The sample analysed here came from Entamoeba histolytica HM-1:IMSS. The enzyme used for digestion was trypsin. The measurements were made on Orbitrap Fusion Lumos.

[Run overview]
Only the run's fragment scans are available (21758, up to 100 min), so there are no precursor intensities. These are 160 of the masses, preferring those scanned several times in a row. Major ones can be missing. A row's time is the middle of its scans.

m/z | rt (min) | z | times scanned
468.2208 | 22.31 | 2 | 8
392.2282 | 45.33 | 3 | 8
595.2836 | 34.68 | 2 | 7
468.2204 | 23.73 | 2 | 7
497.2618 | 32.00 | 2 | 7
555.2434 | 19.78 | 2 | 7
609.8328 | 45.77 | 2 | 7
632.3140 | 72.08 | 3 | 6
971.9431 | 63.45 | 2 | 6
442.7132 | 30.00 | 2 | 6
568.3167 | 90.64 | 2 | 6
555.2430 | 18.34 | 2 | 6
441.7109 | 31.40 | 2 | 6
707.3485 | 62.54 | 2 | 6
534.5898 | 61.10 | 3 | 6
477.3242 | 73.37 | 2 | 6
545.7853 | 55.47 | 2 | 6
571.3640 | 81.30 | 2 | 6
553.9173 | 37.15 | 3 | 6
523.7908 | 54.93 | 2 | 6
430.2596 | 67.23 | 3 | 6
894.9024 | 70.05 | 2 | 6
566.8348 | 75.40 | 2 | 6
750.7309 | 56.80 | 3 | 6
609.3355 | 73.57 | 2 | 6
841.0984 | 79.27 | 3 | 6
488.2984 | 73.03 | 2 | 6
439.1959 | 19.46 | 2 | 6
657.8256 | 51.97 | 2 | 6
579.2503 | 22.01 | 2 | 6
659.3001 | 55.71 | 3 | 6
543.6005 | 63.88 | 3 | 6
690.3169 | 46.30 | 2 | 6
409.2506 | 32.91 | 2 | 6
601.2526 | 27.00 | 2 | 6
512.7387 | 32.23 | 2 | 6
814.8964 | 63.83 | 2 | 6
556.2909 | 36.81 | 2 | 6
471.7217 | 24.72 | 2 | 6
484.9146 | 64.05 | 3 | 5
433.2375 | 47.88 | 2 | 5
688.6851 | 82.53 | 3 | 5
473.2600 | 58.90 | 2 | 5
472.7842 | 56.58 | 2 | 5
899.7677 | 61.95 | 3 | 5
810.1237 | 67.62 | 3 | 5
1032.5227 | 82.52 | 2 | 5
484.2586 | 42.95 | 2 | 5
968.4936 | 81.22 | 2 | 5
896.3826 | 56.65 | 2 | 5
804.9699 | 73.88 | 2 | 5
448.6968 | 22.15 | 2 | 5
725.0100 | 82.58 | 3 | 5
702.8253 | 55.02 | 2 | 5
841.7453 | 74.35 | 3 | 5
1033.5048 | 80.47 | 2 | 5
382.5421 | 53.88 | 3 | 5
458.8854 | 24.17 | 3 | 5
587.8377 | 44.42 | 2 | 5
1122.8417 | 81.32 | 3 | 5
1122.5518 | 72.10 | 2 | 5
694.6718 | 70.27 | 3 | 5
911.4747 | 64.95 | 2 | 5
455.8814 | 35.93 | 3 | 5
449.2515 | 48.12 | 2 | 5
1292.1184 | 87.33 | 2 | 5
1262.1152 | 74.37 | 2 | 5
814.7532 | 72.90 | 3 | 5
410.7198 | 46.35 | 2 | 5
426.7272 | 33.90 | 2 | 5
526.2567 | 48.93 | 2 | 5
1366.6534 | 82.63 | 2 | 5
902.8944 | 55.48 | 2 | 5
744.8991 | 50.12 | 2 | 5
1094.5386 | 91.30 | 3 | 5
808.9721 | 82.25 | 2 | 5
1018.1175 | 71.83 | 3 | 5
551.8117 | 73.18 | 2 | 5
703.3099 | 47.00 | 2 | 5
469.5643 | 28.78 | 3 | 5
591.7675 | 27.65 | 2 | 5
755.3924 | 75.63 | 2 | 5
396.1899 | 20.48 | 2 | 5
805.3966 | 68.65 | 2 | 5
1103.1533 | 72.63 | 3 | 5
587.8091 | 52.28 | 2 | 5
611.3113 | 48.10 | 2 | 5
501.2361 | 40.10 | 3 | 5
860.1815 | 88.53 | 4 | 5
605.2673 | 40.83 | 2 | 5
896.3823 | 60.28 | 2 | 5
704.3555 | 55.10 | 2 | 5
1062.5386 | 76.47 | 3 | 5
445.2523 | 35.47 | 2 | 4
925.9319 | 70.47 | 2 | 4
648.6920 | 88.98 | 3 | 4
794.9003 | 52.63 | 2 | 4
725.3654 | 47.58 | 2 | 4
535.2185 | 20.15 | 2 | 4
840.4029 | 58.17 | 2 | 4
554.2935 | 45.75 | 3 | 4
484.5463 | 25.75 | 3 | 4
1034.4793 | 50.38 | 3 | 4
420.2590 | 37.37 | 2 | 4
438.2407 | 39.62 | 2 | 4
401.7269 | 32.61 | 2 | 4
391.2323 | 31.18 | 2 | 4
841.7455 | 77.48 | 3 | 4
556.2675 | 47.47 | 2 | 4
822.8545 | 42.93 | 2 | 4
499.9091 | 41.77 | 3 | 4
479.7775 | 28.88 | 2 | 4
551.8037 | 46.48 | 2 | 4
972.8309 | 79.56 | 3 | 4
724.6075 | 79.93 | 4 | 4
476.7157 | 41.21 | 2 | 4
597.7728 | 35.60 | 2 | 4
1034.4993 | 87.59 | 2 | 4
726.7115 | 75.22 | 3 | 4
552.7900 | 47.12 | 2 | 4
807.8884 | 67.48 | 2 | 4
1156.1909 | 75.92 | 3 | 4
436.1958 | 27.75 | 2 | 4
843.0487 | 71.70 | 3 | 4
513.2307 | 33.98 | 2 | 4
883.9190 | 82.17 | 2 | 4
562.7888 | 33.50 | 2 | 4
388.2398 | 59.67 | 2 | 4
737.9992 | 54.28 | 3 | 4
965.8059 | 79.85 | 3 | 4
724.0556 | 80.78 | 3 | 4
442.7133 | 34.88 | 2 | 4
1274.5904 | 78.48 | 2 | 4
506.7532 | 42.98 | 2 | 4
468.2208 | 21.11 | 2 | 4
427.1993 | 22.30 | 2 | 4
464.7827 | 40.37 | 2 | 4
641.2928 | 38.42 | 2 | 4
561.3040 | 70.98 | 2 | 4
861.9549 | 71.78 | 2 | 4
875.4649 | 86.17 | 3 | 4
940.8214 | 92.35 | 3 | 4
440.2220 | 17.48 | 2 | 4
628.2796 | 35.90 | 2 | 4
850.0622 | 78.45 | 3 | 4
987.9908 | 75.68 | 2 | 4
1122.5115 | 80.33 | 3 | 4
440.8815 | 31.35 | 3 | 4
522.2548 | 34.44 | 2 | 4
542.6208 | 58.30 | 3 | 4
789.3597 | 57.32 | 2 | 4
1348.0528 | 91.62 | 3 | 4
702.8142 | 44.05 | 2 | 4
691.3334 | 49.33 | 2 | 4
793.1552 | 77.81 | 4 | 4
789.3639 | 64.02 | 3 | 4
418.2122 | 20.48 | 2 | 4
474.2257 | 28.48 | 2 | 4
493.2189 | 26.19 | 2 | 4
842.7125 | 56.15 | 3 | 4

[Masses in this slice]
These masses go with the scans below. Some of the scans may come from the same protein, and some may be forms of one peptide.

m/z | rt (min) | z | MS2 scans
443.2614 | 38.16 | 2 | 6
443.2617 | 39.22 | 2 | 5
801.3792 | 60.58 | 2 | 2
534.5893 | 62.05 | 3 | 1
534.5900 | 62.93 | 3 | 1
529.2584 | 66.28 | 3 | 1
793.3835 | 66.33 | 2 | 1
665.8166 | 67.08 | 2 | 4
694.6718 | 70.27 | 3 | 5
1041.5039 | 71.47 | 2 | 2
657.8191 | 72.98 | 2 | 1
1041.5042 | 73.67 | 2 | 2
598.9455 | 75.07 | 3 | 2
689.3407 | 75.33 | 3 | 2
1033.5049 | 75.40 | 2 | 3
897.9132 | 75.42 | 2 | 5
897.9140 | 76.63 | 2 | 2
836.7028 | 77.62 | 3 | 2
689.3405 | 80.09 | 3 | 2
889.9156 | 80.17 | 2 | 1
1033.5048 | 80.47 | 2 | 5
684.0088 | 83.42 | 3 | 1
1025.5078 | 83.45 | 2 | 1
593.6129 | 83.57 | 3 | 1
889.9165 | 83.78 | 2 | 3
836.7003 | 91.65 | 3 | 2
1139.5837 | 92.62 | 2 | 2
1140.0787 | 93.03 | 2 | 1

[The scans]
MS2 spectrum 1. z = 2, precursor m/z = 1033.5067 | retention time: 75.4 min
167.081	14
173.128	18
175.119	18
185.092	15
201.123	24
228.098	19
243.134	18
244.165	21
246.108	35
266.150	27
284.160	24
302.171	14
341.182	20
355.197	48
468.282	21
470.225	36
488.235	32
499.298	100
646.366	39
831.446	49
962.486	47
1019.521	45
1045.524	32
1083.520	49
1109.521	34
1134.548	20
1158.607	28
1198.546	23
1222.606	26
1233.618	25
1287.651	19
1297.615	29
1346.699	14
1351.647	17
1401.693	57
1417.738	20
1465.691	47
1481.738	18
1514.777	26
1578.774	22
Sequence: SGTLEINELM[Oxidation]MGQFPGGIR
Posterior probability: 99%
From: EF-hand calcium-binding domain containing protein (EHI_060740, C4MBE2)
Ion assignments: [(499.298, "y5"), (1401.693, "y13-CH4SO"), (831.446, "y8"), (962.486, "y9"), (1465.691, "y13"), (646.366, "y6"), (470.225, "b5-H2O"), (246.108, "b3"), (1109.521, "y10"), (1045.524, "y10-CH4SO"), (488.235, "b5"), (1158.607, "y11-CH4SO"), (1222.606, "y11"), (1514.777, "y14-CH4SO"), (1578.774, "y14"), (341.182, "b4-H2O"), (1287.651, "y12-CH4SO"), (228.098, "b3-H2O"), (175.119, "y1"), (243.134, "LE internal"), (1351.647, "y12")]

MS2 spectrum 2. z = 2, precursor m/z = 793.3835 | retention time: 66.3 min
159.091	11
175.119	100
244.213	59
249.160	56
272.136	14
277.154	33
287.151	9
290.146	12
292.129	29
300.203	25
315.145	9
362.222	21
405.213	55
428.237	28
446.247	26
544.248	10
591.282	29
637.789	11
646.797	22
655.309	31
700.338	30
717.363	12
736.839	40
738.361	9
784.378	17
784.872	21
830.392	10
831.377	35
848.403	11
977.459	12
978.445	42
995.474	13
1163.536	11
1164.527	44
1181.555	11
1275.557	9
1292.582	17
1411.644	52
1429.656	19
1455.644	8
Sequence: IYQWFMGVDRDR
Posterior probability: 99%
From: EF-hand calcium-binding domain containing protein (EHI_060740, C4MBE2)
Ion assignments: [(175.119, "y1"), (249.160, "a2"), (405.213, "b3"), (1411.644, "b11"), (1164.527, "y9-NH3"), (978.445, "y8-NH3"), (736.839, "y11²⁺"), (831.377, "y7-NH3"), (277.154, "b2"), (655.309, "y10²⁺"), (700.338, "y6-NH3"), (292.129, "YQ internal"), (428.237, "y3-H2O"), (446.247, "y3"), (646.797, "y10-NH3²⁺"), (784.872, "precursor-NH3²⁺"), (1292.582, "y10-NH3"), (784.378, "precursor-H2O²⁺"), (272.136, "y2-H2O"), (995.474, "y8"), (290.146, "y2"), (977.459, "y8-H2O"), (717.363, "y6"), (848.403, "y7"), (1163.536, "y9-H2O"), (1181.555, "y9"), (159.091, "Imm-W"), (830.392, "y7-H2O"), (544.248, "y4-NH3"), (315.145, "QW internal"), (287.151, "QW-CO internal"), (738.361, "b5"), (1455.644, "y11-NH3")]

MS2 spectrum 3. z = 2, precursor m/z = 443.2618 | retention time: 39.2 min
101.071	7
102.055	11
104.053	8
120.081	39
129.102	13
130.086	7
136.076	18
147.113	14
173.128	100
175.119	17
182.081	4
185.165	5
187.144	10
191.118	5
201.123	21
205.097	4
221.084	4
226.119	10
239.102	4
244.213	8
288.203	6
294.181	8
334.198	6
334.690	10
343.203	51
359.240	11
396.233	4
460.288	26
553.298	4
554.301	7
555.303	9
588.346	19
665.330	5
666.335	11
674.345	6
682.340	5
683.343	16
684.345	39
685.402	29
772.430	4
Sequence: LSPQTALR
Posterior probability: 99%
From: EF-hand calcium-binding domain containing protein (EHI_060740, C4MBE2)
Ion assignments: [(173.128, "a2"), (343.203, "y6²⁺"), (685.402, "y6"), (460.288, "y4"), (201.123, "b2"), (588.346, "y5"), (175.119, "y1"), (359.240, "y3"), (334.690, "y6-NH3²⁺"), (226.119, "PQ internal"), (101.071, "Imm-Q"), (288.203, "y2"), (334.198, "y6-H2O²⁺"), (772.430, "y7")]

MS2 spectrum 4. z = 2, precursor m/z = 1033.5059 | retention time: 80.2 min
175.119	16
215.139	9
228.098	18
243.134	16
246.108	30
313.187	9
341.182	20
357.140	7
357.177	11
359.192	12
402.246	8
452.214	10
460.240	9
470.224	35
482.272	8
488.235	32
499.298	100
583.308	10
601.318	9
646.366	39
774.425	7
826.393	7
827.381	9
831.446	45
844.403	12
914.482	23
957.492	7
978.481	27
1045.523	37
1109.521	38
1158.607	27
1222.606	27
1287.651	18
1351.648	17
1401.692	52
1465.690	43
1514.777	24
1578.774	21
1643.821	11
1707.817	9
Same precursor as scan 1, but 5 min later. A modification may sit on another residue here, which would move the fragments between the two sites. The peaks in common include scan 1's y5, y6, y8, y10, y11, y12, y13 and y14.
Sequence: SGTLEINELMM[Oxidation]GQFPGGIR
Posterior probability: 98%
From: EF-hand calcium-binding domain containing protein (EHI_060740, C4MBE2)
Ion assignments: [(499.298, "y5"), (1401.692, "y13-CH4SO"), (831.446, "y8"), (1465.690, "y13"), (646.366, "y6"), (1109.521, "y10"), (1045.523, "y10-CH4SO"), (470.224, "b5-H2O"), (488.235, "b5"), (246.108, "b3"), (1222.606, "y11"), (1158.607, "y11-CH4SO"), (978.481, "y9"), (1514.777, "y14-CH4SO"), (914.482, "y9-CH4SO"), (1578.774, "y14"), (341.182, "b4-H2O"), (228.098, "b3-H2O"), (1287.651, "y12-CH4SO"), (1351.648, "y12"), (175.119, "y1"), (243.134, "LE internal"), (359.192, "b4"), (844.403, "b8"), (357.177, "EIN internal"), (1643.821, "y15-CH4SO"), (583.308, "b6-H2O"), (601.318, "b6"), (1707.817, "y15"), (460.240, "a5"), (215.139, "TL internal"), (827.381, "b8-NH3"), (402.246, "y4"), (482.272, "y5-NH3"), (826.393, "b8-H2O"), (774.425, "y7"), (957.492, "b9")]

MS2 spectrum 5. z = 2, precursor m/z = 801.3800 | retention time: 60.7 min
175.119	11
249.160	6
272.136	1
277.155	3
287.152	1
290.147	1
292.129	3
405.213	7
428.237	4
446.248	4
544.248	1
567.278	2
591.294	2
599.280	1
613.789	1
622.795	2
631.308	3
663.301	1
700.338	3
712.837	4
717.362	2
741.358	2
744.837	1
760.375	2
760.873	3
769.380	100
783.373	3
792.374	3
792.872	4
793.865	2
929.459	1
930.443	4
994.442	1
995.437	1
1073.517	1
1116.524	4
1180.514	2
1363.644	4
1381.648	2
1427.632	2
Relative to scan 2, this peptide measures about 15.99 Da heavier. Shared peaks include that scan's b2, b3, y1, y2, y3 and y6. Moved by the same mass, divided by the ion's charge: that scan's b11 to 1427.632, y10²⁺ to 663.301, y11²⁺ to 744.837.
Sequence: IYQWFM[Oxidation]GVDRDR
Posterior probability: 99%
From: EF-hand calcium-binding domain containing protein (EHI_060740, C4MBE2)
Ion assignments: [(769.380, "precursor-CH4SO²⁺"), (175.119, "y1"), (405.213, "b3"), (249.160, "a2"), (1363.644, "b11-CH4SO"), (446.248, "y3"), (712.837, "y11-CH4SO²⁺"), (792.872, "precursor-NH3²⁺"), (428.237, "y3-H2O"), (631.308, "y10-CH4SO²⁺"), (792.374, "precursor-H2O²⁺"), (277.155, "b2"), (700.338, "y6-NH3"), (567.278, "y9-CH4SO²⁺"), (1180.514, "y9-NH3"), (1427.632, "b11"), (717.362, "y6"), (591.294, "b4"), (599.280, "y9²⁺"), (744.837, "y11²⁺"), (290.147, "y2"), (663.301, "y10²⁺"), (544.248, "y4-NH3"), (995.437, "y8-NH3 iso1"), (994.442, "y8-NH3"), (272.136, "y2-H2O")]

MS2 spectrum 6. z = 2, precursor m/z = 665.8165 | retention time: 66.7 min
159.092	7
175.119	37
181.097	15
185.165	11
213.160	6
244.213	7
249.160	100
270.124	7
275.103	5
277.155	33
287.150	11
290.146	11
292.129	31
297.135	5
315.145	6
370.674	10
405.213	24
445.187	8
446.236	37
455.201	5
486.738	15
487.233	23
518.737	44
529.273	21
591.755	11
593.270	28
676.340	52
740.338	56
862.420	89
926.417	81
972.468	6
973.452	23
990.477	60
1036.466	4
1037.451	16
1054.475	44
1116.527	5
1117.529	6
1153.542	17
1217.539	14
Compared with scan 5, this peptide measures about 271.13 Da lighter. Shared peaks include that scan's b2, b3, y1 and y2. Moved by the same mass: that scan's y6 to 446.236 (y4 here).
Sequence: IYQWFM[Oxidation]GVDR
Posterior probability: 99%
From: EF-hand calcium-binding domain containing protein (EHI_060740, C4MBE2)
Ion assignments: [(249.160, "a2"), (862.420, "y7-CH4SO"), (926.417, "y7"), (990.477, "y8-CH4SO"), (740.338, "y6"), (676.340, "y6-CH4SO"), (1054.475, "y8"), (518.737, "y8-H2O²⁺"), (175.119, "y1"), (446.236, "y4"), (277.155, "b2"), (292.129, "YQ internal"), (593.270, "y5"), (405.213, "b3"), (529.273, "y5-CH4SO"), (1153.542, "y9-CH4SO"), (1037.451, "y8-NH3"), (1217.539, "y9"), (287.150, "QW-CO internal"), (290.146, "y2"), (370.674, "y6²⁺"), (159.092, "Imm-W"), (315.145, "QW internal"), (455.201, "y7-NH3²⁺"), (1036.466, "y8-H2O")]

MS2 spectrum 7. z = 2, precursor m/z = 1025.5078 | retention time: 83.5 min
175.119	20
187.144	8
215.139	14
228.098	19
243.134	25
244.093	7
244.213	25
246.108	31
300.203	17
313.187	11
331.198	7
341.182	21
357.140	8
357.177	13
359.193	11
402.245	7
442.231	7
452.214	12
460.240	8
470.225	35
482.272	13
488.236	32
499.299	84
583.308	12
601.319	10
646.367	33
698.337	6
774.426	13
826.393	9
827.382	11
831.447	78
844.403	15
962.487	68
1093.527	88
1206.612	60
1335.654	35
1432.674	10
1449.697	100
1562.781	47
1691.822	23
Relative to scan 4, this peptide measures about 16.00 Da lighter. The peaks in common include that scan's b6, b8, y1, y4, y5, y6, y7 and y8. Moved by the same mass: scan 4's y9 to 962.487, y10 to 1093.527, y11 to 1206.612, y12 to 1335.654, y13 to 1449.697.
Sequence: SGTLEINELMMGQFPGGIR
Posterior probability: 99%
From: EF-hand calcium-binding domain containing protein (EHI_060740, C4MBE2)
Ion assignments: [(1449.697, "y13"), (1093.527, "y10"), (499.299, "y5"), (831.447, "y8"), (962.487, "y9"), (1206.612, "y11"), (1562.781, "y14"), (470.225, "b5-H2O"), (1335.654, "y12"), (646.367, "y6"), (488.236, "b5"), (246.108, "b3"), (243.134, "LE internal"), (1691.822, "y15"), (341.182, "b4-H2O"), (175.119, "y1"), (228.098, "b3-H2O"), (844.403, "b8"), (215.139, "TL internal"), (482.272, "y5-NH3"), (357.177, "EIN internal"), (774.426, "y7"), (583.308, "b6-H2O"), (827.382, "b8-NH3"), (359.193, "b4"), (601.319, "b6"), (1432.674, "y13-NH3"), (826.393, "b8-H2O"), (187.144, "TL-CO internal"), (460.240, "a5"), (331.198, "a4"), (402.245, "y4"), (244.093, "NE internal"), (698.337, "b7-NH3")]

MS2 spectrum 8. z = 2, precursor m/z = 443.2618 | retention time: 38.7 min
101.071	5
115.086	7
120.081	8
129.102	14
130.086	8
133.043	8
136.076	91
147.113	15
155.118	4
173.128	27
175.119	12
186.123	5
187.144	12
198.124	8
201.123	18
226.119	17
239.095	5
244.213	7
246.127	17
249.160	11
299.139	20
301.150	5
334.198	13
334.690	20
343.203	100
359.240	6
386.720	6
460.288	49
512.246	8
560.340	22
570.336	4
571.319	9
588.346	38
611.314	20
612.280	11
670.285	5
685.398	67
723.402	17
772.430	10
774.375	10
The same precursor as scan 3. Shared peaks include that scan's b2, y1, y3, y4, y5, y6, y6²⁺ and y7.
Sequence: LSPQTALR
Posterior probability: 99%
From: EF-hand calcium-binding domain containing protein (EHI_060740, C4MBE2)
Ion assignments: [(343.203, "y6²⁺"), (685.398, "y6"), (460.288, "y4"), (588.346, "y5"), (173.128, "a2"), (334.690, "y6-NH3²⁺"), (201.123, "b2"), (226.119, "PQ internal"), (334.198, "y6-H2O²⁺"), (175.119, "y1"), (772.430, "y7"), (571.319, "y5-NH3"), (198.124, "PQ-CO internal"), (359.240, "y3"), (386.720, "y7²⁺"), (101.071, "Imm-Q"), (301.150, "QTA internal"), (570.336, "y5-H2O")]

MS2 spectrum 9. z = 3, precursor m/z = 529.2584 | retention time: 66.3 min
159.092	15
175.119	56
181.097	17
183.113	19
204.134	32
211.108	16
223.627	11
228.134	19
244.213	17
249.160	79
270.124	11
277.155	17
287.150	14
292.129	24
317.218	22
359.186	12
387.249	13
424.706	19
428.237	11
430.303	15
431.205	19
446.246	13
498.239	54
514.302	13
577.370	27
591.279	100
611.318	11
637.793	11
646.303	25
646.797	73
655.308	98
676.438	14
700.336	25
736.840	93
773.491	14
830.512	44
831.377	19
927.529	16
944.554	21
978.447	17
The same neutral mass as scan 2, at another charge and at about the same time. The peaks in common include scan 2's b2, y1, y3, y10²⁺ and y11²⁺.
Sequence: IYQWFMGVDRDR
Posterior probability: 99%
From: EF-hand calcium-binding domain containing protein (EHI_060740, C4MBE2)
Ion assignments: [(591.279, "y9²⁺"), (655.308, "y10²⁺"), (736.840, "y11²⁺"), (249.160, "a2"), (646.797, "y10-NH3²⁺"), (175.119, "y1"), (498.239, "y8²⁺"), (700.336, "y6-NH3"), (646.303, "y10-H2O²⁺"), (292.129, "YQ internal"), (831.377, "y7-NH3"), (424.706, "y7²⁺"), (978.447, "y8-NH3"), (277.155, "b2"), (159.092, "Imm-W"), (446.246, "y3"), (359.186, "y6²⁺"), (223.627, "y3²⁺"), (428.237, "y3-H2O")]
Looks chimeric with: LNGPVFIIGK, 2+, precursor 529.32. Ions: y2 204.134, b2 228.134, y3 317.218, y4 430.303, y5 577.370, y6 676.438, y7 773.491, y8 830.512, y9 944.554

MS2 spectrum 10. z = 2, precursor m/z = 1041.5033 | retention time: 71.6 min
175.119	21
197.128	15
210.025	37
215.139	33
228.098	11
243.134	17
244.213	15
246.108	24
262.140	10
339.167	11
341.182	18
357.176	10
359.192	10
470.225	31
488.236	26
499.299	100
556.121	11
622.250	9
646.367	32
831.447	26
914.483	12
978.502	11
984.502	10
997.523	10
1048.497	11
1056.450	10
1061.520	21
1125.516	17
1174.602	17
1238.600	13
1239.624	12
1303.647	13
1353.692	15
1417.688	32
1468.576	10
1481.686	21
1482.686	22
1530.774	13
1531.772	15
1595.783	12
Relative to scan 1, this peptide measures about 15.99 Da heavier. The peaks in common include scan 1's b3, b5, y1, y5, y6 and y8. Shifted by that mass: scan 1's y10 to 1125.516, y11 to 1238.600, y13 to 1481.686.
Sequence: SGTLEINELM[Oxidation]M[Oxidation]GQFPGGIR
Posterior probability: 99%
From: EF-hand calcium-binding domain containing protein (EHI_060740, C4MBE2)
Ion assignments: [(499.299, "y5"), (215.139, "TL internal"), (1417.688, "y13-CH4SO"), (646.367, "y6"), (470.225, "b5-H2O"), (488.236, "b5"), (831.447, "y8"), (246.108, "b3"), (1482.686, "y13 iso1"), (1481.686, "y13"), (1061.520, "y10-CH4SO"), (175.119, "y1"), (341.182, "b4-H2O"), (1125.516, "y10"), (243.134, "LE internal"), (1174.602, "y11-CH4SO"), (1531.772, "y14-CH4SO iso1"), (197.128, "TL-H2O internal"), (1530.774, "y14-CH4SO"), (1303.647, "y12-CH4SO"), (1238.600, "y11"), (914.483, "y9-CH4SO"), (228.098, "b3-H2O"), (339.167, "EIN-H2O internal"), (359.192, "b4"), (357.176, "EIN internal")]

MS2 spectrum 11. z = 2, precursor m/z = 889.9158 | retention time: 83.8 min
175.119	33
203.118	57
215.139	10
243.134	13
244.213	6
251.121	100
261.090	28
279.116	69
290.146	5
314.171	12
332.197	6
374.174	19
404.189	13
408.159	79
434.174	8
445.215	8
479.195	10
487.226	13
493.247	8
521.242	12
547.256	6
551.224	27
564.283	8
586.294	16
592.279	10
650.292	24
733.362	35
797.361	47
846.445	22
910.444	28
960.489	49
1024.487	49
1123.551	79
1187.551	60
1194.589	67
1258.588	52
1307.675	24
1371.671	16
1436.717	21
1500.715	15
Sequence: FMELAYNLFVM[Oxidation]NDR
Posterior probability: 99%
From: EF-hand calcium-binding domain containing protein (EHI_060740, C4MBE2)
Ion assignments: [(251.121, "a2"), (1123.551, "y9-CH4SO"), (408.159, "b3"), (279.116, "b2"), (1194.589, "y10-CH4SO"), (1187.551, "y9"), (1258.588, "y10"), (1024.487, "y8"), (960.489, "y8-CH4SO"), (797.361, "y6"), (733.362, "y6-CH4SO"), (175.119, "y1"), (261.090, "ME internal"), (910.444, "y7"), (551.224, "y4"), (650.292, "y5"), (1307.675, "y11-CH4SO"), (846.445, "y7-CH4SO"), (1436.717, "y12-CH4SO"), (374.174, "MEL internal"), (1371.671, "y11"), (586.294, "y5-CH4SO"), (1500.715, "y12"), (487.226, "y4-CH4SO"), (243.134, "EL internal"), (404.189, "y3"), (314.171, "ELA internal"), (521.242, "b4"), (215.139, "EL-CO internal"), (592.279, "b5"), (493.247, "a4"), (564.283, "a5"), (290.146, "y2")]

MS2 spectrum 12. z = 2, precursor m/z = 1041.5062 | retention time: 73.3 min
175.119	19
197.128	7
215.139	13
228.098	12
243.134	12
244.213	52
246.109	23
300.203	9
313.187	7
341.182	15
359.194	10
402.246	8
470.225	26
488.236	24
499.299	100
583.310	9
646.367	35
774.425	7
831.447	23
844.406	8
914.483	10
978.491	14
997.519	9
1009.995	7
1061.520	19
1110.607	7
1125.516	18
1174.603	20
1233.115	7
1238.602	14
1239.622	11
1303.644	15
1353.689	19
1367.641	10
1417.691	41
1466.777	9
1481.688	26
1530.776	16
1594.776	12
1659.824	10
Same precursor as scan 10, but 2 min later. Recurring here: scan 10's b5, y1, y5, y6, y8, y10, y11 and y13.
Sequence: SGTLEINELM[Oxidation]M[Oxidation]GQFPGGIR
Posterior probability: 99%
From: EF-hand calcium-binding domain containing protein (EHI_060740, C4MBE2)
Ion assignments: [(499.299, "y5"), (1417.691, "y13-CH4SO"), (646.367, "y6"), (1481.688, "y13"), (470.225, "b5-H2O"), (488.236, "b5"), (831.447, "y8"), (246.109, "b3"), (1174.603, "y11-CH4SO"), (175.119, "y1"), (1061.520, "y10-CH4SO"), (1125.516, "y10"), (1530.776, "y14-CH4SO"), (341.182, "b4-H2O"), (1303.644, "y12-CH4SO"), (1238.602, "y11"), (978.491, "y9"), (215.139, "TL internal"), (228.098, "b3-H2O"), (1594.776, "y14"), (243.134, "LE internal"), (1367.641, "y12"), (359.194, "b4"), (914.483, "y9-CH4SO"), (1659.824, "y15-CH4SO"), (583.310, "b6-H2O"), (402.246, "y4"), (844.406, "b8"), (197.128, "TL-H2O internal"), (774.425, "y7")]

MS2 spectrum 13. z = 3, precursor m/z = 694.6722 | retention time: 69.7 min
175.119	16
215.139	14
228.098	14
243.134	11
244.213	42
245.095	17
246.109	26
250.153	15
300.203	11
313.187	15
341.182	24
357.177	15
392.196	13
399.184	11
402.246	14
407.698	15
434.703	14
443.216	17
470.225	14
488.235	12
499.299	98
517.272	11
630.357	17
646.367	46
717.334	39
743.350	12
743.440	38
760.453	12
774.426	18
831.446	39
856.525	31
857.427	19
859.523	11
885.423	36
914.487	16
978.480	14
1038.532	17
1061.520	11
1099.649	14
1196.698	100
Same neutral mass as scan 10, in a different charge state, but 2 min earlier. Recurring here: that scan's b3, b5, y1, y5, y6 and y8.
Sequence: SGTLEINELM[Oxidation]M[Oxidation]GQFPGGIR
Posterior probability: 99%
From: EF-hand calcium-binding domain containing protein (EHI_060740, C4MBE2)
Ion assignments: [(499.299, "y5"), (646.367, "y6"), (831.446, "y8"), (246.109, "b3"), (341.182, "b4-H2O"), (774.426, "y7"), (914.487, "y9-CH4SO"), (175.119, "y1"), (357.177, "EIN internal"), (250.153, "y5²⁺"), (978.480, "y9"), (228.098, "b3-H2O"), (402.246, "y4"), (470.225, "b5-H2O"), (488.235, "b5"), (1061.520, "y10-CH4SO")]

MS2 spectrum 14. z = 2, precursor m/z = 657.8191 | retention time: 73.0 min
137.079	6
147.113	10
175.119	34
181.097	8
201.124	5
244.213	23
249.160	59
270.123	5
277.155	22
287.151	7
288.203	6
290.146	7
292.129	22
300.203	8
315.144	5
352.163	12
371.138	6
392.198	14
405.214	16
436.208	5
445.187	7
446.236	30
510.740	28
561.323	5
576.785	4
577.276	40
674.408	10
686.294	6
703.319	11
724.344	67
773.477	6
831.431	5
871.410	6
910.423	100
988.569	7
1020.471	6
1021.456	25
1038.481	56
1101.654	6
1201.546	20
Against scan 6, this peptide measures about 15.99 Da lighter. Shared peaks include that scan's b2, b3, y1, y2 and y4. Moved by the same mass: that scan's y5 to 577.276, y6 to 724.344, y7 to 910.423, y8 to 1038.481, y9 to 1201.546.
Sequence: IYQWFMGVDR
Posterior probability: 99%
From: EF-hand calcium-binding domain containing protein (EHI_060740, C4MBE2)
Ion assignments: [(910.423, "y7"), (724.344, "y6"), (249.160, "a2"), (1038.481, "y8"), (577.276, "y5"), (175.119, "y1"), (446.236, "y4"), (510.740, "y8-H2O²⁺"), (1021.456, "y8-NH3"), (277.155, "b2"), (292.129, "YQ internal"), (1201.546, "y9"), (405.214, "b3"), (287.151, "QW-CO internal"), (290.146, "y2"), (1020.471, "y8-H2O"), (315.144, "QW internal")]

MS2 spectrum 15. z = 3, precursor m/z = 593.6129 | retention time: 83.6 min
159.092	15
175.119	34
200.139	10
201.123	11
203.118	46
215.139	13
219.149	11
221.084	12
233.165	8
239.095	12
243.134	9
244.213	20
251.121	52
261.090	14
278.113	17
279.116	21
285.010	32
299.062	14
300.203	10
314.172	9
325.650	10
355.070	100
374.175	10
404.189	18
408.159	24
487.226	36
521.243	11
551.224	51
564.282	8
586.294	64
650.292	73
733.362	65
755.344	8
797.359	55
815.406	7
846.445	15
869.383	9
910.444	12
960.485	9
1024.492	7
The same neutral mass as scan 11, in a different charge state and at about the same time. The peaks in common include that scan's b4, y1, y3, y4, y5, y6, y7 and y8.
Sequence: FMELAYNLFVM[Oxidation]NDR
Posterior probability: 99%
From: EF-hand calcium-binding domain containing protein (EHI_060740, C4MBE2)
Ion assignments: [(650.292, "y5"), (733.362, "y6-CH4SO"), (586.294, "y5-CH4SO"), (797.359, "y6"), (251.121, "a2"), (551.224, "y4"), (487.226, "y4-CH4SO"), (175.119, "y1"), (408.159, "b3"), (279.116, "b2"), (404.189, "y3"), (278.113, "YN internal"), (846.445, "y7-CH4SO"), (261.090, "ME internal"), (215.139, "EL-CO internal"), (910.444, "y7"), (521.243, "b4"), (325.650, "y5²⁺"), (374.175, "MEL internal"), (960.485, "y8-CH4SO"), (869.383, "b7"), (243.134, "EL internal"), (314.172, "ELA internal"), (755.344, "b6"), (1024.492, "y8")]

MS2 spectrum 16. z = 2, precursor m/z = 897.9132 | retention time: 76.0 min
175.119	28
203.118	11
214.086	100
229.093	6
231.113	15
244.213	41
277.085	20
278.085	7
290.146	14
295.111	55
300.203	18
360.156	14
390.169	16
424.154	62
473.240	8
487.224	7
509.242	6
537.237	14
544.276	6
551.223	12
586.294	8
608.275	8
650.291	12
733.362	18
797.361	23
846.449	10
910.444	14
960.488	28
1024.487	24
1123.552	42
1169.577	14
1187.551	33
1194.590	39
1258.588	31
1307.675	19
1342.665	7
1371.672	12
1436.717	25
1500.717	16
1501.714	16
Compared with scan 11, this peptide measures about 15.99 Da heavier. Recurring here: scan 11's y5, y6, y7, y8, y9, y10, y11 and y12. Moved by the same mass: scan 11's b2 to 295.111, b3 to 424.154, b4 to 537.237, b5 to 608.275.
Sequence: FM[Oxidation]ELAYNLFVM[Oxidation]NDR
Posterior probability: 99%
From: EF-hand calcium-binding domain containing protein (EHI_060740, C4MBE2)
Ion assignments: [(424.154, "b3"), (295.111, "b2"), (1123.552, "y9-CH4SO"), (1194.590, "y10-CH4SO"), (1187.551, "y9"), (1258.588, "y10"), (175.119, "y1"), (960.488, "y8-CH4SO"), (1436.717, "y12-CH4SO"), (1024.487, "y8"), (797.361, "y6"), (277.085, "M[Oxidation]E internal"), (1307.675, "y11-CH4SO"), (733.362, "y6-CH4SO"), (1501.714, "y12 iso1"), (390.169, "M[Oxidation]EL internal"), (1500.717, "y12"), (231.113, "b2-CH4SO"), (290.146, "y2"), (360.156, "b3-CH4SO"), (537.237, "b4"), (910.444, "y7"), (551.223, "y4"), (650.291, "y5"), (1371.672, "y11"), (846.449, "y7-CH4SO"), (586.294, "y5-CH4SO"), (608.275, "b5"), (473.240, "b4-CH4SO"), (487.224, "y4-CH4SO"), (509.242, "a4"), (544.276, "b5-CH4SO")]

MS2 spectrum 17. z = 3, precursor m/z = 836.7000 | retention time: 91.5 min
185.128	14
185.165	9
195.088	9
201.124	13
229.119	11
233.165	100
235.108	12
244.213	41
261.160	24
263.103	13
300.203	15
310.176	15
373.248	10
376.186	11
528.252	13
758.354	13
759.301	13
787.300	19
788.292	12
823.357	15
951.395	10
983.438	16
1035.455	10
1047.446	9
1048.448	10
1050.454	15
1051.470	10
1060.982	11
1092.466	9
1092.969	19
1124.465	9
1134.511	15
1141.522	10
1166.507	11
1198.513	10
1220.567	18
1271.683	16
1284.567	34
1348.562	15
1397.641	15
Sequence: IFDTDFNGHISFYEFM[Oxidation]AM[Oxidation]YK
Posterior probability: 90%
From: EF-hand calcium-binding domain containing protein (EHI_060740, C4MBE2)
Ion assignments: [(233.165, "a2"), (1284.567, "y10-CH4SO"), (261.160, "b2"), (1092.969, "y18-CH4SO²⁺ iso1"), (1348.562, "y10"), (1397.641, "y11-CH4SO"), (310.176, "y2"), (1050.454, "y8-CH4SO"), (758.354, "y6-CH4SO"), (528.252, "y4"), (376.186, "b3"), (1048.448, "b9 iso1"), (951.395, "y7"), (1047.446, "b9"), (1092.466, "y18-CH4SO²⁺"), (1124.465, "y18²⁺")]

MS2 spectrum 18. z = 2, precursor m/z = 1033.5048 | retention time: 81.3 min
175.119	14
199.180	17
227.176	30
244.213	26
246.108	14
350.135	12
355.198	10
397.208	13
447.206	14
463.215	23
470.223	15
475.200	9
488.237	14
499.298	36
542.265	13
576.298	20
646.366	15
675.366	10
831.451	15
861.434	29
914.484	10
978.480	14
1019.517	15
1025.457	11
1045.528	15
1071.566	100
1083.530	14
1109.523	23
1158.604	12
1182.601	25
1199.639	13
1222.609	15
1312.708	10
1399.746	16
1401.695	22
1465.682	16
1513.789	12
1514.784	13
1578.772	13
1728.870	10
The same precursor as scan 4. The peaks in common include that scan's y5, y6, y8, y9, y10, y11, y13 and y14.
Sequence: SGTLEINELMM[Oxidation]GQFPGGIR
Posterior probability: 98%
From: EF-hand calcium-binding domain containing protein (EHI_060740, C4MBE2)
Ion assignments: [(499.298, "y5"), (1109.523, "y10"), (1401.695, "y13-CH4SO"), (1465.682, "y13"), (831.451, "y8"), (646.366, "y6"), (470.223, "b5-H2O"), (1045.528, "y10-CH4SO"), (1222.609, "y11"), (246.108, "b3"), (978.480, "y9"), (175.119, "y1"), (488.237, "b5"), (1514.784, "y14-CH4SO"), (1578.772, "y14"), (1158.604, "y11-CH4SO"), (914.484, "y9-CH4SO")]

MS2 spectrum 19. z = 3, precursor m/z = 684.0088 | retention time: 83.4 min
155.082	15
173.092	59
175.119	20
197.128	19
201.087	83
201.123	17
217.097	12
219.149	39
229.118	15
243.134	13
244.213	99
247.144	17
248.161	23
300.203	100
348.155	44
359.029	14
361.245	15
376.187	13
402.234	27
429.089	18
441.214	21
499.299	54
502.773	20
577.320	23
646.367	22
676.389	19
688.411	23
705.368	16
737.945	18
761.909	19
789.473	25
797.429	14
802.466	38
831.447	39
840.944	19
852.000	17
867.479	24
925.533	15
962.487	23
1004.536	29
The same neutral mass as scan 7, in a different charge state and at about the same time. Shared peaks include that scan's y1, y5, y6, y8 and y9.
Sequence: SGTLEINELMMGQFPGGIR
Posterior probability: 90%
From: EF-hand calcium-binding domain containing protein (EHI_060740, C4MBE2)
Ion assignments: [(499.299, "y5"), (831.447, "y8"), (962.487, "y9"), (646.367, "y6"), (175.119, "y1")]

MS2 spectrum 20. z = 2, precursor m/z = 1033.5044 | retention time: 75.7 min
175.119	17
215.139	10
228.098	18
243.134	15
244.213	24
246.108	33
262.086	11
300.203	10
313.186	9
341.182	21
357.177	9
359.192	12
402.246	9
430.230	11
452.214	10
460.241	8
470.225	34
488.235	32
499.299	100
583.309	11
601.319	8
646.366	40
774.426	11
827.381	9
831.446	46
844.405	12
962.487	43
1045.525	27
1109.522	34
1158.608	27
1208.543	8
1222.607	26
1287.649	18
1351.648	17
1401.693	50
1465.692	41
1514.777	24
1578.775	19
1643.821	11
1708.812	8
The same precursor as scan 18, but 6 min earlier. A modification may sit on another residue here, which would move the fragments between the two sites. The peaks in common include that scan's y1, y5, y6, y8, y10, y11, y13 and y14.
Sequence: SGTLEINELM[Oxidation]MGQFPGGIR
Posterior probability: 98%
From: EF-hand calcium-binding domain containing protein (EHI_060740, C4MBE2)
Ion assignments: [(499.299, "y5"), (1401.693, "y13-CH4SO"), (831.446, "y8"), (962.487, "y9"), (1465.692, "y13"), (646.366, "y6"), (1109.522, "y10"), (470.225, "b5-H2O"), (246.108, "b3"), (488.235, "b5"), (1045.525, "y10-CH4SO"), (1158.608, "y11-CH4SO"), (1222.607, "y11"), (1514.777, "y14-CH4SO"), (341.182, "b4-H2O"), (1578.775, "y14"), (1287.649, "y12-CH4SO"), (228.098, "b3-H2O"), (1351.648, "y12"), (175.119, "y1"), (243.134, "LE internal"), (844.405, "b8"), (359.192, "b4"), (583.309, "b6-H2O"), (1643.821, "y15-CH4SO"), (774.426, "y7"), (215.139, "TL internal"), (402.246, "y4"), (357.177, "EIN internal"), (827.381, "b8-NH3"), (601.319, "b6"), (460.241, "a5")]

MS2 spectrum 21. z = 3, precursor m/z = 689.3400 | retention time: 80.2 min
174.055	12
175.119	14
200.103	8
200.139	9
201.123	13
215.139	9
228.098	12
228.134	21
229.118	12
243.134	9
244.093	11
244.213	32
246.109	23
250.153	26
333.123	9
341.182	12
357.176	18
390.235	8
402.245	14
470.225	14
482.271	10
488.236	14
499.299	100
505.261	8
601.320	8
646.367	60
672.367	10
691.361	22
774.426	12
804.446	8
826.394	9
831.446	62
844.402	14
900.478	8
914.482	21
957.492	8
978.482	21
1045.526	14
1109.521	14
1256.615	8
Same neutral mass as scan 1, in a different charge state, but 5 min later. A modification may sit on another residue here, which would move the fragments between the two sites. The peaks in common include scan 1's b3, b5, y1, y5, y6, y8 and y10.
Sequence: SGTLEINELMM[Oxidation]GQFPGGIR
Posterior probability: 98%
From: EF-hand calcium-binding domain containing protein (EHI_060740, C4MBE2)
Ion assignments: [(499.299, "y5"), (831.446, "y8"), (646.367, "y6"), (250.153, "y5²⁺"), (246.109, "b3"), (228.134, "IN internal"), (978.482, "y9"), (914.482, "y9-CH4SO"), (357.176, "EIN internal"), (402.245, "y4"), (175.119, "y1"), (488.236, "b5"), (470.225, "b5-H2O"), (1045.526, "y10-CH4SO"), (1109.521, "y10"), (844.402, "b8"), (341.182, "b4-H2O"), (774.426, "y7"), (228.098, "b3-H2O"), (244.093, "NE internal"), (482.271, "y5-NH3"), (333.123, "M[Oxidation]GQ internal"), (826.394, "b8-H2O"), (200.139, "IN-CO internal"), (215.139, "TL internal"), (243.134, "LE internal"), (601.320, "b6"), (957.492, "b9")]

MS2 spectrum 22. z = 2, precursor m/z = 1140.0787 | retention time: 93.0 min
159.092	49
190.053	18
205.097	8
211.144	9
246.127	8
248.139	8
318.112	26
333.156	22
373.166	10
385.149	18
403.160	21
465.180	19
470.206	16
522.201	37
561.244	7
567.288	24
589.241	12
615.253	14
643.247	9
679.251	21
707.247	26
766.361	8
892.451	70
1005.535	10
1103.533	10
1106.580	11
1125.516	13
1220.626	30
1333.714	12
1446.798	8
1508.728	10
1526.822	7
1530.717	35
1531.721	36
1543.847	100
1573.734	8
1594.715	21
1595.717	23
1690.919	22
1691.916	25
Sequence: N[Deamidated]TWWFPLLNTIPLDQYTR
Posterior probability: 95%
From: EF-hand calcium-binding domain containing protein (EHI_060740, C4MBE2)
Ion assignments: [(1543.847, "y13"), (892.451, "y7"), (159.092, "Imm-W"), (1220.626, "y10"), (1691.916, "y14 iso1"), (567.288, "y4"), (1690.919, "y14"), (403.160, "b3"), (385.149, "b3-H2O"), (1333.714, "y11"), (589.241, "b4"), (1106.580, "y9"), (373.166, "WW internal"), (1005.535, "y8"), (211.144, "PL internal"), (1446.798, "y12"), (1526.822, "y13-NH3"), (561.244, "a4")]

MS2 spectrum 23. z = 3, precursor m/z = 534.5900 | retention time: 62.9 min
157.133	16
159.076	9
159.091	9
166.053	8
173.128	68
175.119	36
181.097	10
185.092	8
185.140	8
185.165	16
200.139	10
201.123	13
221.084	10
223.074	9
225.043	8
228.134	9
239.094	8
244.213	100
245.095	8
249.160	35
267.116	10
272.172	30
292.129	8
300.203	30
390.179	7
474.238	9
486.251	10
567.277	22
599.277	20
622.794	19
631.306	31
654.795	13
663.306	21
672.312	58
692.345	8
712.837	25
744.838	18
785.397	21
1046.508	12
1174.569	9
Same neutral mass as scan 5, at another charge, but 2 min later. The peaks in common include that scan's y1, y9²⁺, y10²⁺ and y11²⁺.
Sequence: IYQWFM[Oxidation]GVDRDR
Posterior probability: 90%
From: EF-hand calcium-binding domain containing protein (EHI_060740, C4MBE2)
Ion assignments: [(175.119, "y1"), (249.160, "a2"), (631.306, "y10-CH4SO²⁺"), (712.837, "y11-CH4SO²⁺"), (567.277, "y9-CH4SO²⁺"), (663.306, "y10²⁺"), (599.277, "y9²⁺"), (744.838, "y11²⁺"), (654.795, "y10-NH3²⁺"), (159.091, "Imm-W")]

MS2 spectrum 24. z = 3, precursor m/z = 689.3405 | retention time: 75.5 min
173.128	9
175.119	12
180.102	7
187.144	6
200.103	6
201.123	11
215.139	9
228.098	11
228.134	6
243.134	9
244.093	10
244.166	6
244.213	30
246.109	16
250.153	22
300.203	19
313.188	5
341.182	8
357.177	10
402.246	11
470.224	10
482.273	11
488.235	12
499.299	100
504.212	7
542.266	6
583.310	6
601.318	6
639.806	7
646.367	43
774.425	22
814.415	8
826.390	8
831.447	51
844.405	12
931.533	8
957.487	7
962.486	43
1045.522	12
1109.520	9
The same neutral mass as scan 1, in a different charge state and at about the same time. Shared peaks include that scan's b3, b5, y1, y5, y6, y8, y9 and y10.
Sequence: SGTLEINELM[Oxidation]MGQFPGGIR
Posterior probability: 98%
From: EF-hand calcium-binding domain containing protein (EHI_060740, C4MBE2)
Ion assignments: [(499.299, "y5"), (831.447, "y8"), (646.367, "y6"), (962.486, "y9"), (774.425, "y7"), (250.153, "y5²⁺"), (246.109, "b3"), (1045.522, "y10-CH4SO"), (844.405, "b8"), (488.235, "b5"), (175.119, "y1"), (482.273, "y5-NH3"), (402.246, "y4"), (228.098, "b3-H2O"), (357.177, "EIN internal"), (470.224, "b5-H2O"), (244.093, "NE internal"), (1109.520, "y10"), (243.134, "LE internal"), (215.139, "TL internal"), (341.182, "b4-H2O"), (814.415, "y8-NH3"), (826.390, "b8-H2O"), (957.487, "b9"), (504.212, "NELM[Oxidation] internal"), (601.318, "b6"), (187.144, "TL-CO internal"), (583.310, "b6-H2O"), (228.134, "IN internal")]

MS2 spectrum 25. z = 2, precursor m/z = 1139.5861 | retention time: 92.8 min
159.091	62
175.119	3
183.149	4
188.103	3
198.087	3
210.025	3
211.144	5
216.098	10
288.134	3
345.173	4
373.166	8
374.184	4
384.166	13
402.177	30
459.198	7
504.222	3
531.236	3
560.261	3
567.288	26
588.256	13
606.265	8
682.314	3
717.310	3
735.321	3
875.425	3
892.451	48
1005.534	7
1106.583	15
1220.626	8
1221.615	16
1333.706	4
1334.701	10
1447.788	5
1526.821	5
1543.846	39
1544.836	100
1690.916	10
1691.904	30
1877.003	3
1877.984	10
Compared with scan 22, this peptide measures about 0.99 Da lighter. The peaks in common include that scan's y4, y7, y8, y9, y10, y11, y13 and y14. Shifted by that mass: scan 22's b3 to 402.177, b4 to 588.256.
Sequence: NTWWFPLLNTIPLDQYTR
Posterior probability: 99%
From: EF-hand calcium-binding domain containing protein (EHI_060740, C4MBE2)
Ion assignments: [(159.091, "Imm-W"), (892.451, "y7"), (1543.846, "y13"), (402.177, "b3"), (567.288, "y4"), (1106.583, "y9"), (588.256, "b4"), (384.166, "b3-H2O"), (1690.916, "y14"), (216.098, "b2"), (373.166, "WW internal"), (1220.626, "y10"), (1005.534, "y8"), (211.144, "PL internal"), (1526.821, "y13-NH3"), (345.173, "WW-CO internal"), (1333.706, "y11"), (374.184, "a3"), (183.149, "PL-CO internal"), (175.119, "y1"), (717.310, "b5-H2O"), (560.261, "a4"), (288.134, "TW internal"), (188.103, "a2"), (198.087, "b2-H2O"), (875.425, "y7-NH3"), (735.321, "b5"), (1877.003, "y15"), (682.314, "y5")]

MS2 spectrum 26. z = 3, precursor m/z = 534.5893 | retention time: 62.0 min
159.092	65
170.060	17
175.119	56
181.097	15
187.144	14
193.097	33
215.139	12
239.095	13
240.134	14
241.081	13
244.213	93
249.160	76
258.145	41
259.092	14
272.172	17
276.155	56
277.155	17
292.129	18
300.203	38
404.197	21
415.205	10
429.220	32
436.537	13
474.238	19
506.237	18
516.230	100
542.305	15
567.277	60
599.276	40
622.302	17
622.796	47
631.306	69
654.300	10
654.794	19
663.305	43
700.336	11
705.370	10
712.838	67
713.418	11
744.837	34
The same neutral mass as scan 5, at another charge. The peaks in common include that scan's b2, y1, y9²⁺, y10²⁺ and y11²⁺.
Sequence: IYQWFM[Oxidation]GVDRDR
Posterior probability: 90%
From: EF-hand calcium-binding domain containing protein (EHI_060740, C4MBE2)
Ion assignments: [(249.160, "a2"), (631.306, "y10-CH4SO²⁺"), (712.838, "y11-CH4SO²⁺"), (159.092, "Imm-W"), (567.277, "y9-CH4SO²⁺"), (175.119, "y1"), (663.305, "y10²⁺"), (599.276, "y9²⁺"), (744.837, "y11²⁺"), (429.220, "y3-NH3"), (474.238, "y8-CH4SO²⁺"), (654.794, "y10-NH3²⁺"), (506.237, "y8²⁺"), (277.155, "b2"), (700.336, "y6-NH3"), (654.300, "y10-H2O²⁺")]

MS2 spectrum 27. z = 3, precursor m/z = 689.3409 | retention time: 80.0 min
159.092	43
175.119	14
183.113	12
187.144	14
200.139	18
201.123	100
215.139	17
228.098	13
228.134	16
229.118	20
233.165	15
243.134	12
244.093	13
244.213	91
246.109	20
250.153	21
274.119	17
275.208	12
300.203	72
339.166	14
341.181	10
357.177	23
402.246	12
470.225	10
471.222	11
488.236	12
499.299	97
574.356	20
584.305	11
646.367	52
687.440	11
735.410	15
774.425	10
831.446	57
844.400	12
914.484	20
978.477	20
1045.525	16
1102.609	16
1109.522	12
Same precursor as scan 24, but 4 min later. A modification may sit on another residue here, which would move the fragments between the two sites. The peaks in common include scan 24's y1, y4, y5, y5²⁺, y6, y7, y8 and y10.
Sequence: SGTLEINELMM[Oxidation]GQFPGGIR
Posterior probability: 95%
From: EF-hand calcium-binding domain containing protein (EHI_060740, C4MBE2)
Ion assignments: [(499.299, "y5"), (831.446, "y8"), (646.367, "y6"), (357.177, "EIN internal"), (250.153, "y5²⁺"), (246.109, "b3"), (914.484, "y9-CH4SO"), (978.477, "y9"), (228.134, "GGI internal"), (1045.525, "y10-CH4SO"), (339.166, "EIN-H2O internal"), (175.119, "y1"), (228.098, "b3-H2O"), (488.236, "b5"), (402.246, "y4"), (1109.522, "y10"), (844.400, "b8"), (470.225, "b5-H2O"), (341.181, "b4-H2O"), (774.425, "y7")]

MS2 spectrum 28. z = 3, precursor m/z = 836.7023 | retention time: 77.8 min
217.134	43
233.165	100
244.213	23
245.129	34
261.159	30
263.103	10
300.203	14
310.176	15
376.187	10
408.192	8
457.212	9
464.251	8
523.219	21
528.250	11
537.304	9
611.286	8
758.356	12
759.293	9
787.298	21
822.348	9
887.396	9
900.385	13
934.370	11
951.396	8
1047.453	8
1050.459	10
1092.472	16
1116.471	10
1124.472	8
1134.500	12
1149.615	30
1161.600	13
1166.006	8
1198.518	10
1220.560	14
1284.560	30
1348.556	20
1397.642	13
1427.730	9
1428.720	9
The same precursor as scan 17, but 14 min earlier. Recurring here: that scan's b2, b3, b9, y2, y4, y7, y10 and y18²⁺.
Sequence: IFDTDFNGHISFYEFM[Oxidation]AM[Oxidation]YK
Posterior probability: 90%
From: EF-hand calcium-binding domain containing protein (EHI_060740, C4MBE2)
Ion assignments: [(233.165, "a2"), (1284.560, "y10-CH4SO"), (261.159, "b2"), (1348.556, "y10"), (1092.472, "y18-CH4SO²⁺"), (310.176, "y2"), (1397.642, "y11-CH4SO"), (758.356, "y6-CH4SO"), (528.250, "y4"), (934.370, "y7-NH3"), (1050.459, "y8-CH4SO"), (376.187, "b3"), (457.212, "y3"), (822.348, "y6"), (887.396, "y7-CH4SO"), (1124.472, "y18²⁺"), (611.286, "y5-CH4SO"), (464.251, "y4-CH4SO"), (1047.453, "b9"), (951.396, "y7")]

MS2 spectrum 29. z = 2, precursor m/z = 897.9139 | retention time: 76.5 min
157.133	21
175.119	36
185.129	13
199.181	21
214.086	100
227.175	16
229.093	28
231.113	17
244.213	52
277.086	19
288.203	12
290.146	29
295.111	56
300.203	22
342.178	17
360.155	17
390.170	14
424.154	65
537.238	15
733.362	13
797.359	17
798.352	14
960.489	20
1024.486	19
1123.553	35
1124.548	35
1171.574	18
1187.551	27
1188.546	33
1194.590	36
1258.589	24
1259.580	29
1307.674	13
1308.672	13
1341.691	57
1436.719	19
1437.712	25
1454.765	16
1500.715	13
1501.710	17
The same precursor as scan 16. Recurring here: that scan's b4, y1, y2, y6, y8, y9, y10 and y12.
Sequence: FM[Oxidation]ELAYNLFVM[Oxidation]NDR
Posterior probability: 99%
From: EF-hand calcium-binding domain containing protein (EHI_060740, C4MBE2)
Ion assignments: [(424.154, "b3"), (295.111, "b2"), (1194.590, "y10-CH4SO"), (175.119, "y1"), (1124.548, "y9-CH4SO iso1"), (1123.553, "y9-CH4SO"), (1188.546, "y9 iso1"), (290.146, "y2"), (1187.551, "y9"), (1437.712, "y12-CH4SO iso1"), (1258.589, "y10"), (960.489, "y8-CH4SO"), (1024.486, "y8"), (1436.719, "y12-CH4SO"), (1501.710, "y12 iso1"), (231.113, "b2-CH4SO"), (797.359, "y6"), (360.155, "b3-CH4SO"), (537.238, "b4"), (390.170, "M[Oxidation]EL internal"), (1500.715, "y12"), (1308.672, "y11-CH4SO iso1"), (1307.674, "y11-CH4SO"), (733.362, "y6-CH4SO")]

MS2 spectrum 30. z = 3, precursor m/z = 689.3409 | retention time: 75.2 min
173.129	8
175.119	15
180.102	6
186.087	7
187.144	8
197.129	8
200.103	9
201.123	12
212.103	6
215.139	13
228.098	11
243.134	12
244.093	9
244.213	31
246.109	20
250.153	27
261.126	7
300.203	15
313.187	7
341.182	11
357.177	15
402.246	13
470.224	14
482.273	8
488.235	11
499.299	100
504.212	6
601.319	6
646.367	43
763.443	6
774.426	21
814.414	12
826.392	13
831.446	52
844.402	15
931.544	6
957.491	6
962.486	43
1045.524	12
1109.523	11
The same precursor as scan 27, but 5 min earlier. A modification may sit on another residue here, which would move the fragments between the two sites. Recurring here: scan 27's y1, y4, y5, y5²⁺, y6, y7, y8 and y10.
Sequence: SGTLEINELM[Oxidation]MGQFPGGIR
Posterior probability: 98%
From: EF-hand calcium-binding domain containing protein (EHI_060740, C4MBE2)
Ion assignments: [(499.299, "y5"), (831.446, "y8"), (646.367, "y6"), (962.486, "y9"), (250.153, "y5²⁺"), (774.426, "y7"), (246.109, "b3"), (175.119, "y1"), (357.177, "EIN internal"), (844.402, "b8"), (470.224, "b5-H2O"), (402.246, "y4"), (215.139, "TL internal"), (826.392, "b8-H2O"), (1045.524, "y10-CH4SO"), (243.134, "LE internal"), (814.414, "y8-NH3"), (228.098, "b3-H2O"), (1109.523, "y10"), (341.182, "b4-H2O"), (488.235, "b5"), (244.093, "NE internal"), (187.144, "TL-CO internal"), (197.129, "TL-H2O internal"), (482.273, "y5-NH3"), (186.087, "GQ internal"), (261.126, "LM[Oxidation] internal"), (957.491, "b9"), (601.319, "b6"), (504.212, "NELM[Oxidation] internal"), (212.103, "PGG internal")]

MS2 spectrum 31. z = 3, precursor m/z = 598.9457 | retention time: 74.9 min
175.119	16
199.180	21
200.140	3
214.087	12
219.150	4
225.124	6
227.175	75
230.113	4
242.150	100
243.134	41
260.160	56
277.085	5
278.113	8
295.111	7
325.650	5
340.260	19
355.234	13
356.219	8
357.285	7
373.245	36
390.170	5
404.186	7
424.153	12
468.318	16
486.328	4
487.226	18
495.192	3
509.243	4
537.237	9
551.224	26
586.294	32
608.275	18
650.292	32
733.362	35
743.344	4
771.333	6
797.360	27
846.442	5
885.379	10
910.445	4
Same neutral mass as scan 29, at another charge, but 2 min earlier. Shared peaks include scan 29's b2, b3, b4, y1 and y6.
Sequence: FM[Oxidation]ELAYNLFVM[Oxidation]NDR
Posterior probability: 99%
From: EF-hand calcium-binding domain containing protein (EHI_060740, C4MBE2)
Ion assignments: [(733.362, "y6-CH4SO"), (650.292, "y5"), (586.294, "y5-CH4SO"), (797.360, "y6"), (551.224, "y4"), (487.226, "y4-CH4SO"), (608.275, "b5"), (175.119, "y1"), (424.153, "b3"), (885.379, "b7"), (537.237, "b4"), (295.111, "b2"), (404.186, "y3"), (771.333, "b6"), (325.650, "y5²⁺"), (846.442, "y7-CH4SO"), (390.170, "M[Oxidation]EL internal"), (910.445, "y7"), (743.344, "a6"), (509.243, "a4")]

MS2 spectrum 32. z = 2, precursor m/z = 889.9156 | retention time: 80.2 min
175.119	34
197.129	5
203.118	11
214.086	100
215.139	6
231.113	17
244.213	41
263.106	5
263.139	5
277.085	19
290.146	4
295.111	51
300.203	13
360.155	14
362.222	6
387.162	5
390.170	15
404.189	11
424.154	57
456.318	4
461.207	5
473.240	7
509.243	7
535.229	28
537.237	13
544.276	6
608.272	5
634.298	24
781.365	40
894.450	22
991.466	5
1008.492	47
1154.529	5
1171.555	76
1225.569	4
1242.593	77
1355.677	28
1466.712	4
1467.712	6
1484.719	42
The same precursor as scan 11, but 4 min earlier. A modification may sit on another residue here, which would move the fragments between the two sites. Recurring here: that scan's y1, y2 and y3.
Sequence: FM[Oxidation]ELAYNLFVMNDR
Posterior probability: 99%
From: EF-hand calcium-binding domain containing protein (EHI_060740, C4MBE2)
Ion assignments: [(1242.593, "y10"), (1171.555, "y9"), (424.154, "b3"), (295.111, "b2"), (1008.492, "y8"), (1484.719, "y12"), (781.365, "y6"), (175.119, "y1"), (1355.677, "y11"), (535.229, "y4"), (634.298, "y5"), (894.450, "y7"), (277.085, "M[Oxidation]E internal"), (231.113, "b2-CH4SO"), (390.170, "M[Oxidation]EL internal"), (360.155, "b3-CH4SO"), (537.237, "b4"), (404.189, "y3"), (509.243, "a4"), (473.240, "b4-CH4SO"), (1467.712, "y12-H2O iso1"), (544.276, "b5-CH4SO"), (461.207, "M[Oxidation]ELA internal"), (387.162, "y3-NH3"), (1154.529, "y9-NH3"), (608.272, "b5"), (991.466, "y8-NH3"), (290.146, "y2"), (1225.569, "y10-NH3"), (1466.712, "y12-H2O")]

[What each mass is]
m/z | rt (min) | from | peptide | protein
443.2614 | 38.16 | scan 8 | LSPQTALR | EF-hand calcium-binding domain containing protein (C4MBE2)
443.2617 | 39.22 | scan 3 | LSPQTALR | EF-hand calcium-binding domain containing protein (C4MBE2)
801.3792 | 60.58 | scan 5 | IYQWFM[Oxidation]GVDRDR | EF-hand calcium-binding domain containing protein (C4MBE2)
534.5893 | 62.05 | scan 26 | IYQWFM[Oxidation]GVDRDR | EF-hand calcium-binding domain containing protein (C4MBE2)
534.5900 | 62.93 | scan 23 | IYQWFM[Oxidation]GVDRDR | EF-hand calcium-binding domain containing protein (C4MBE2)
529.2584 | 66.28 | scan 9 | IYQWFMGVDRDR | EF-hand calcium-binding domain containing protein (C4MBE2)
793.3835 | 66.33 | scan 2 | IYQWFMGVDRDR | EF-hand calcium-binding domain containing protein (C4MBE2)
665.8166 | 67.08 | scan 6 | IYQWFM[Oxidation]GVDR | EF-hand calcium-binding domain containing protein (C4MBE2)
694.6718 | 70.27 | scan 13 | SGTLEINELM[Oxidation]M[Oxidation]GQFPGGIR | EF-hand calcium-binding domain containing protein (C4MBE2)
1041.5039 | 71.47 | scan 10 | SGTLEINELM[Oxidation]M[Oxidation]GQFPGGIR | EF-hand calcium-binding domain containing protein (C4MBE2)
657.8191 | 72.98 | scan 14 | IYQWFMGVDR | EF-hand calcium-binding domain containing protein (C4MBE2)
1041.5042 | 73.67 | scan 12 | SGTLEINELM[Oxidation]M[Oxidation]GQFPGGIR | EF-hand calcium-binding domain containing protein (C4MBE2)
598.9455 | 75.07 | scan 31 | FM[Oxidation]ELAYNLFVM[Oxidation]NDR | EF-hand calcium-binding domain containing protein (C4MBE2)
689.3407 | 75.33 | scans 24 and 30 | SGTLEINELM[Oxidation]MGQFPGGIR | EF-hand calcium-binding domain containing protein (C4MBE2)
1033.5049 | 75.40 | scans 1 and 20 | SGTLEINELM[Oxidation]MGQFPGGIR | EF-hand calcium-binding domain containing protein (C4MBE2)
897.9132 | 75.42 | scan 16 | FM[Oxidation]ELAYNLFVM[Oxidation]NDR | EF-hand calcium-binding domain containing protein (C4MBE2)
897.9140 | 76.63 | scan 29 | FM[Oxidation]ELAYNLFVM[Oxidation]NDR | EF-hand calcium-binding domain containing protein (C4MBE2)
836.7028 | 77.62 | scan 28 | IFDTDFNGHISFYEFM[Oxidation]AM[Oxidation]YK | EF-hand calcium-binding domain containing protein (C4MBE2)
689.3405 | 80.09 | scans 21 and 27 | SGTLEINELMM[Oxidation]GQFPGGIR | EF-hand calcium-binding domain containing protein (C4MBE2)
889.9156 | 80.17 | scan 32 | FM[Oxidation]ELAYNLFVMNDR | EF-hand calcium-binding domain containing protein (C4MBE2)
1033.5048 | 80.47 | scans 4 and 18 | SGTLEINELMM[Oxidation]GQFPGGIR | EF-hand calcium-binding domain containing protein (C4MBE2)
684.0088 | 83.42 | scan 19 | SGTLEINELMMGQFPGGIR | EF-hand calcium-binding domain containing protein (C4MBE2)
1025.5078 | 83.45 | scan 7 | SGTLEINELMMGQFPGGIR | EF-hand calcium-binding domain containing protein (C4MBE2)
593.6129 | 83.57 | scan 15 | FMELAYNLFVM[Oxidation]NDR | EF-hand calcium-binding domain containing protein (C4MBE2)
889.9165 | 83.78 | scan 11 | FMELAYNLFVM[Oxidation]NDR | EF-hand calcium-binding domain containing protein (C4MBE2)
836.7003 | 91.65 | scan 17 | IFDTDFNGHISFYEFM[Oxidation]AM[Oxidation]YK | EF-hand calcium-binding domain containing protein (C4MBE2)
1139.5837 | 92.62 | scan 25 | NTWWFPLLNTIPLDQYTR | EF-hand calcium-binding domain containing protein (C4MBE2)
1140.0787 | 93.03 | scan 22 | N[Deamidated]TWWFPLLNTIPLDQYTR | EF-hand calcium-binding domain containing protein (C4MBE2)

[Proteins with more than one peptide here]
- Scans 1, 2, 3, 4, 5, 6, 7, 8, 9, 10, 11, 12, 13, 14, 15, 16, 17, 18, 19, 20, 21, 22, 23, 24, 25, 26, 27, 28, 29, 30, 31 and 32: 7 peptides of EF-hand calcium-binding domain containing protein (EHI_060740, C4MBE2). These scans cover residues 42-98 and 102-135 of its 227 residues.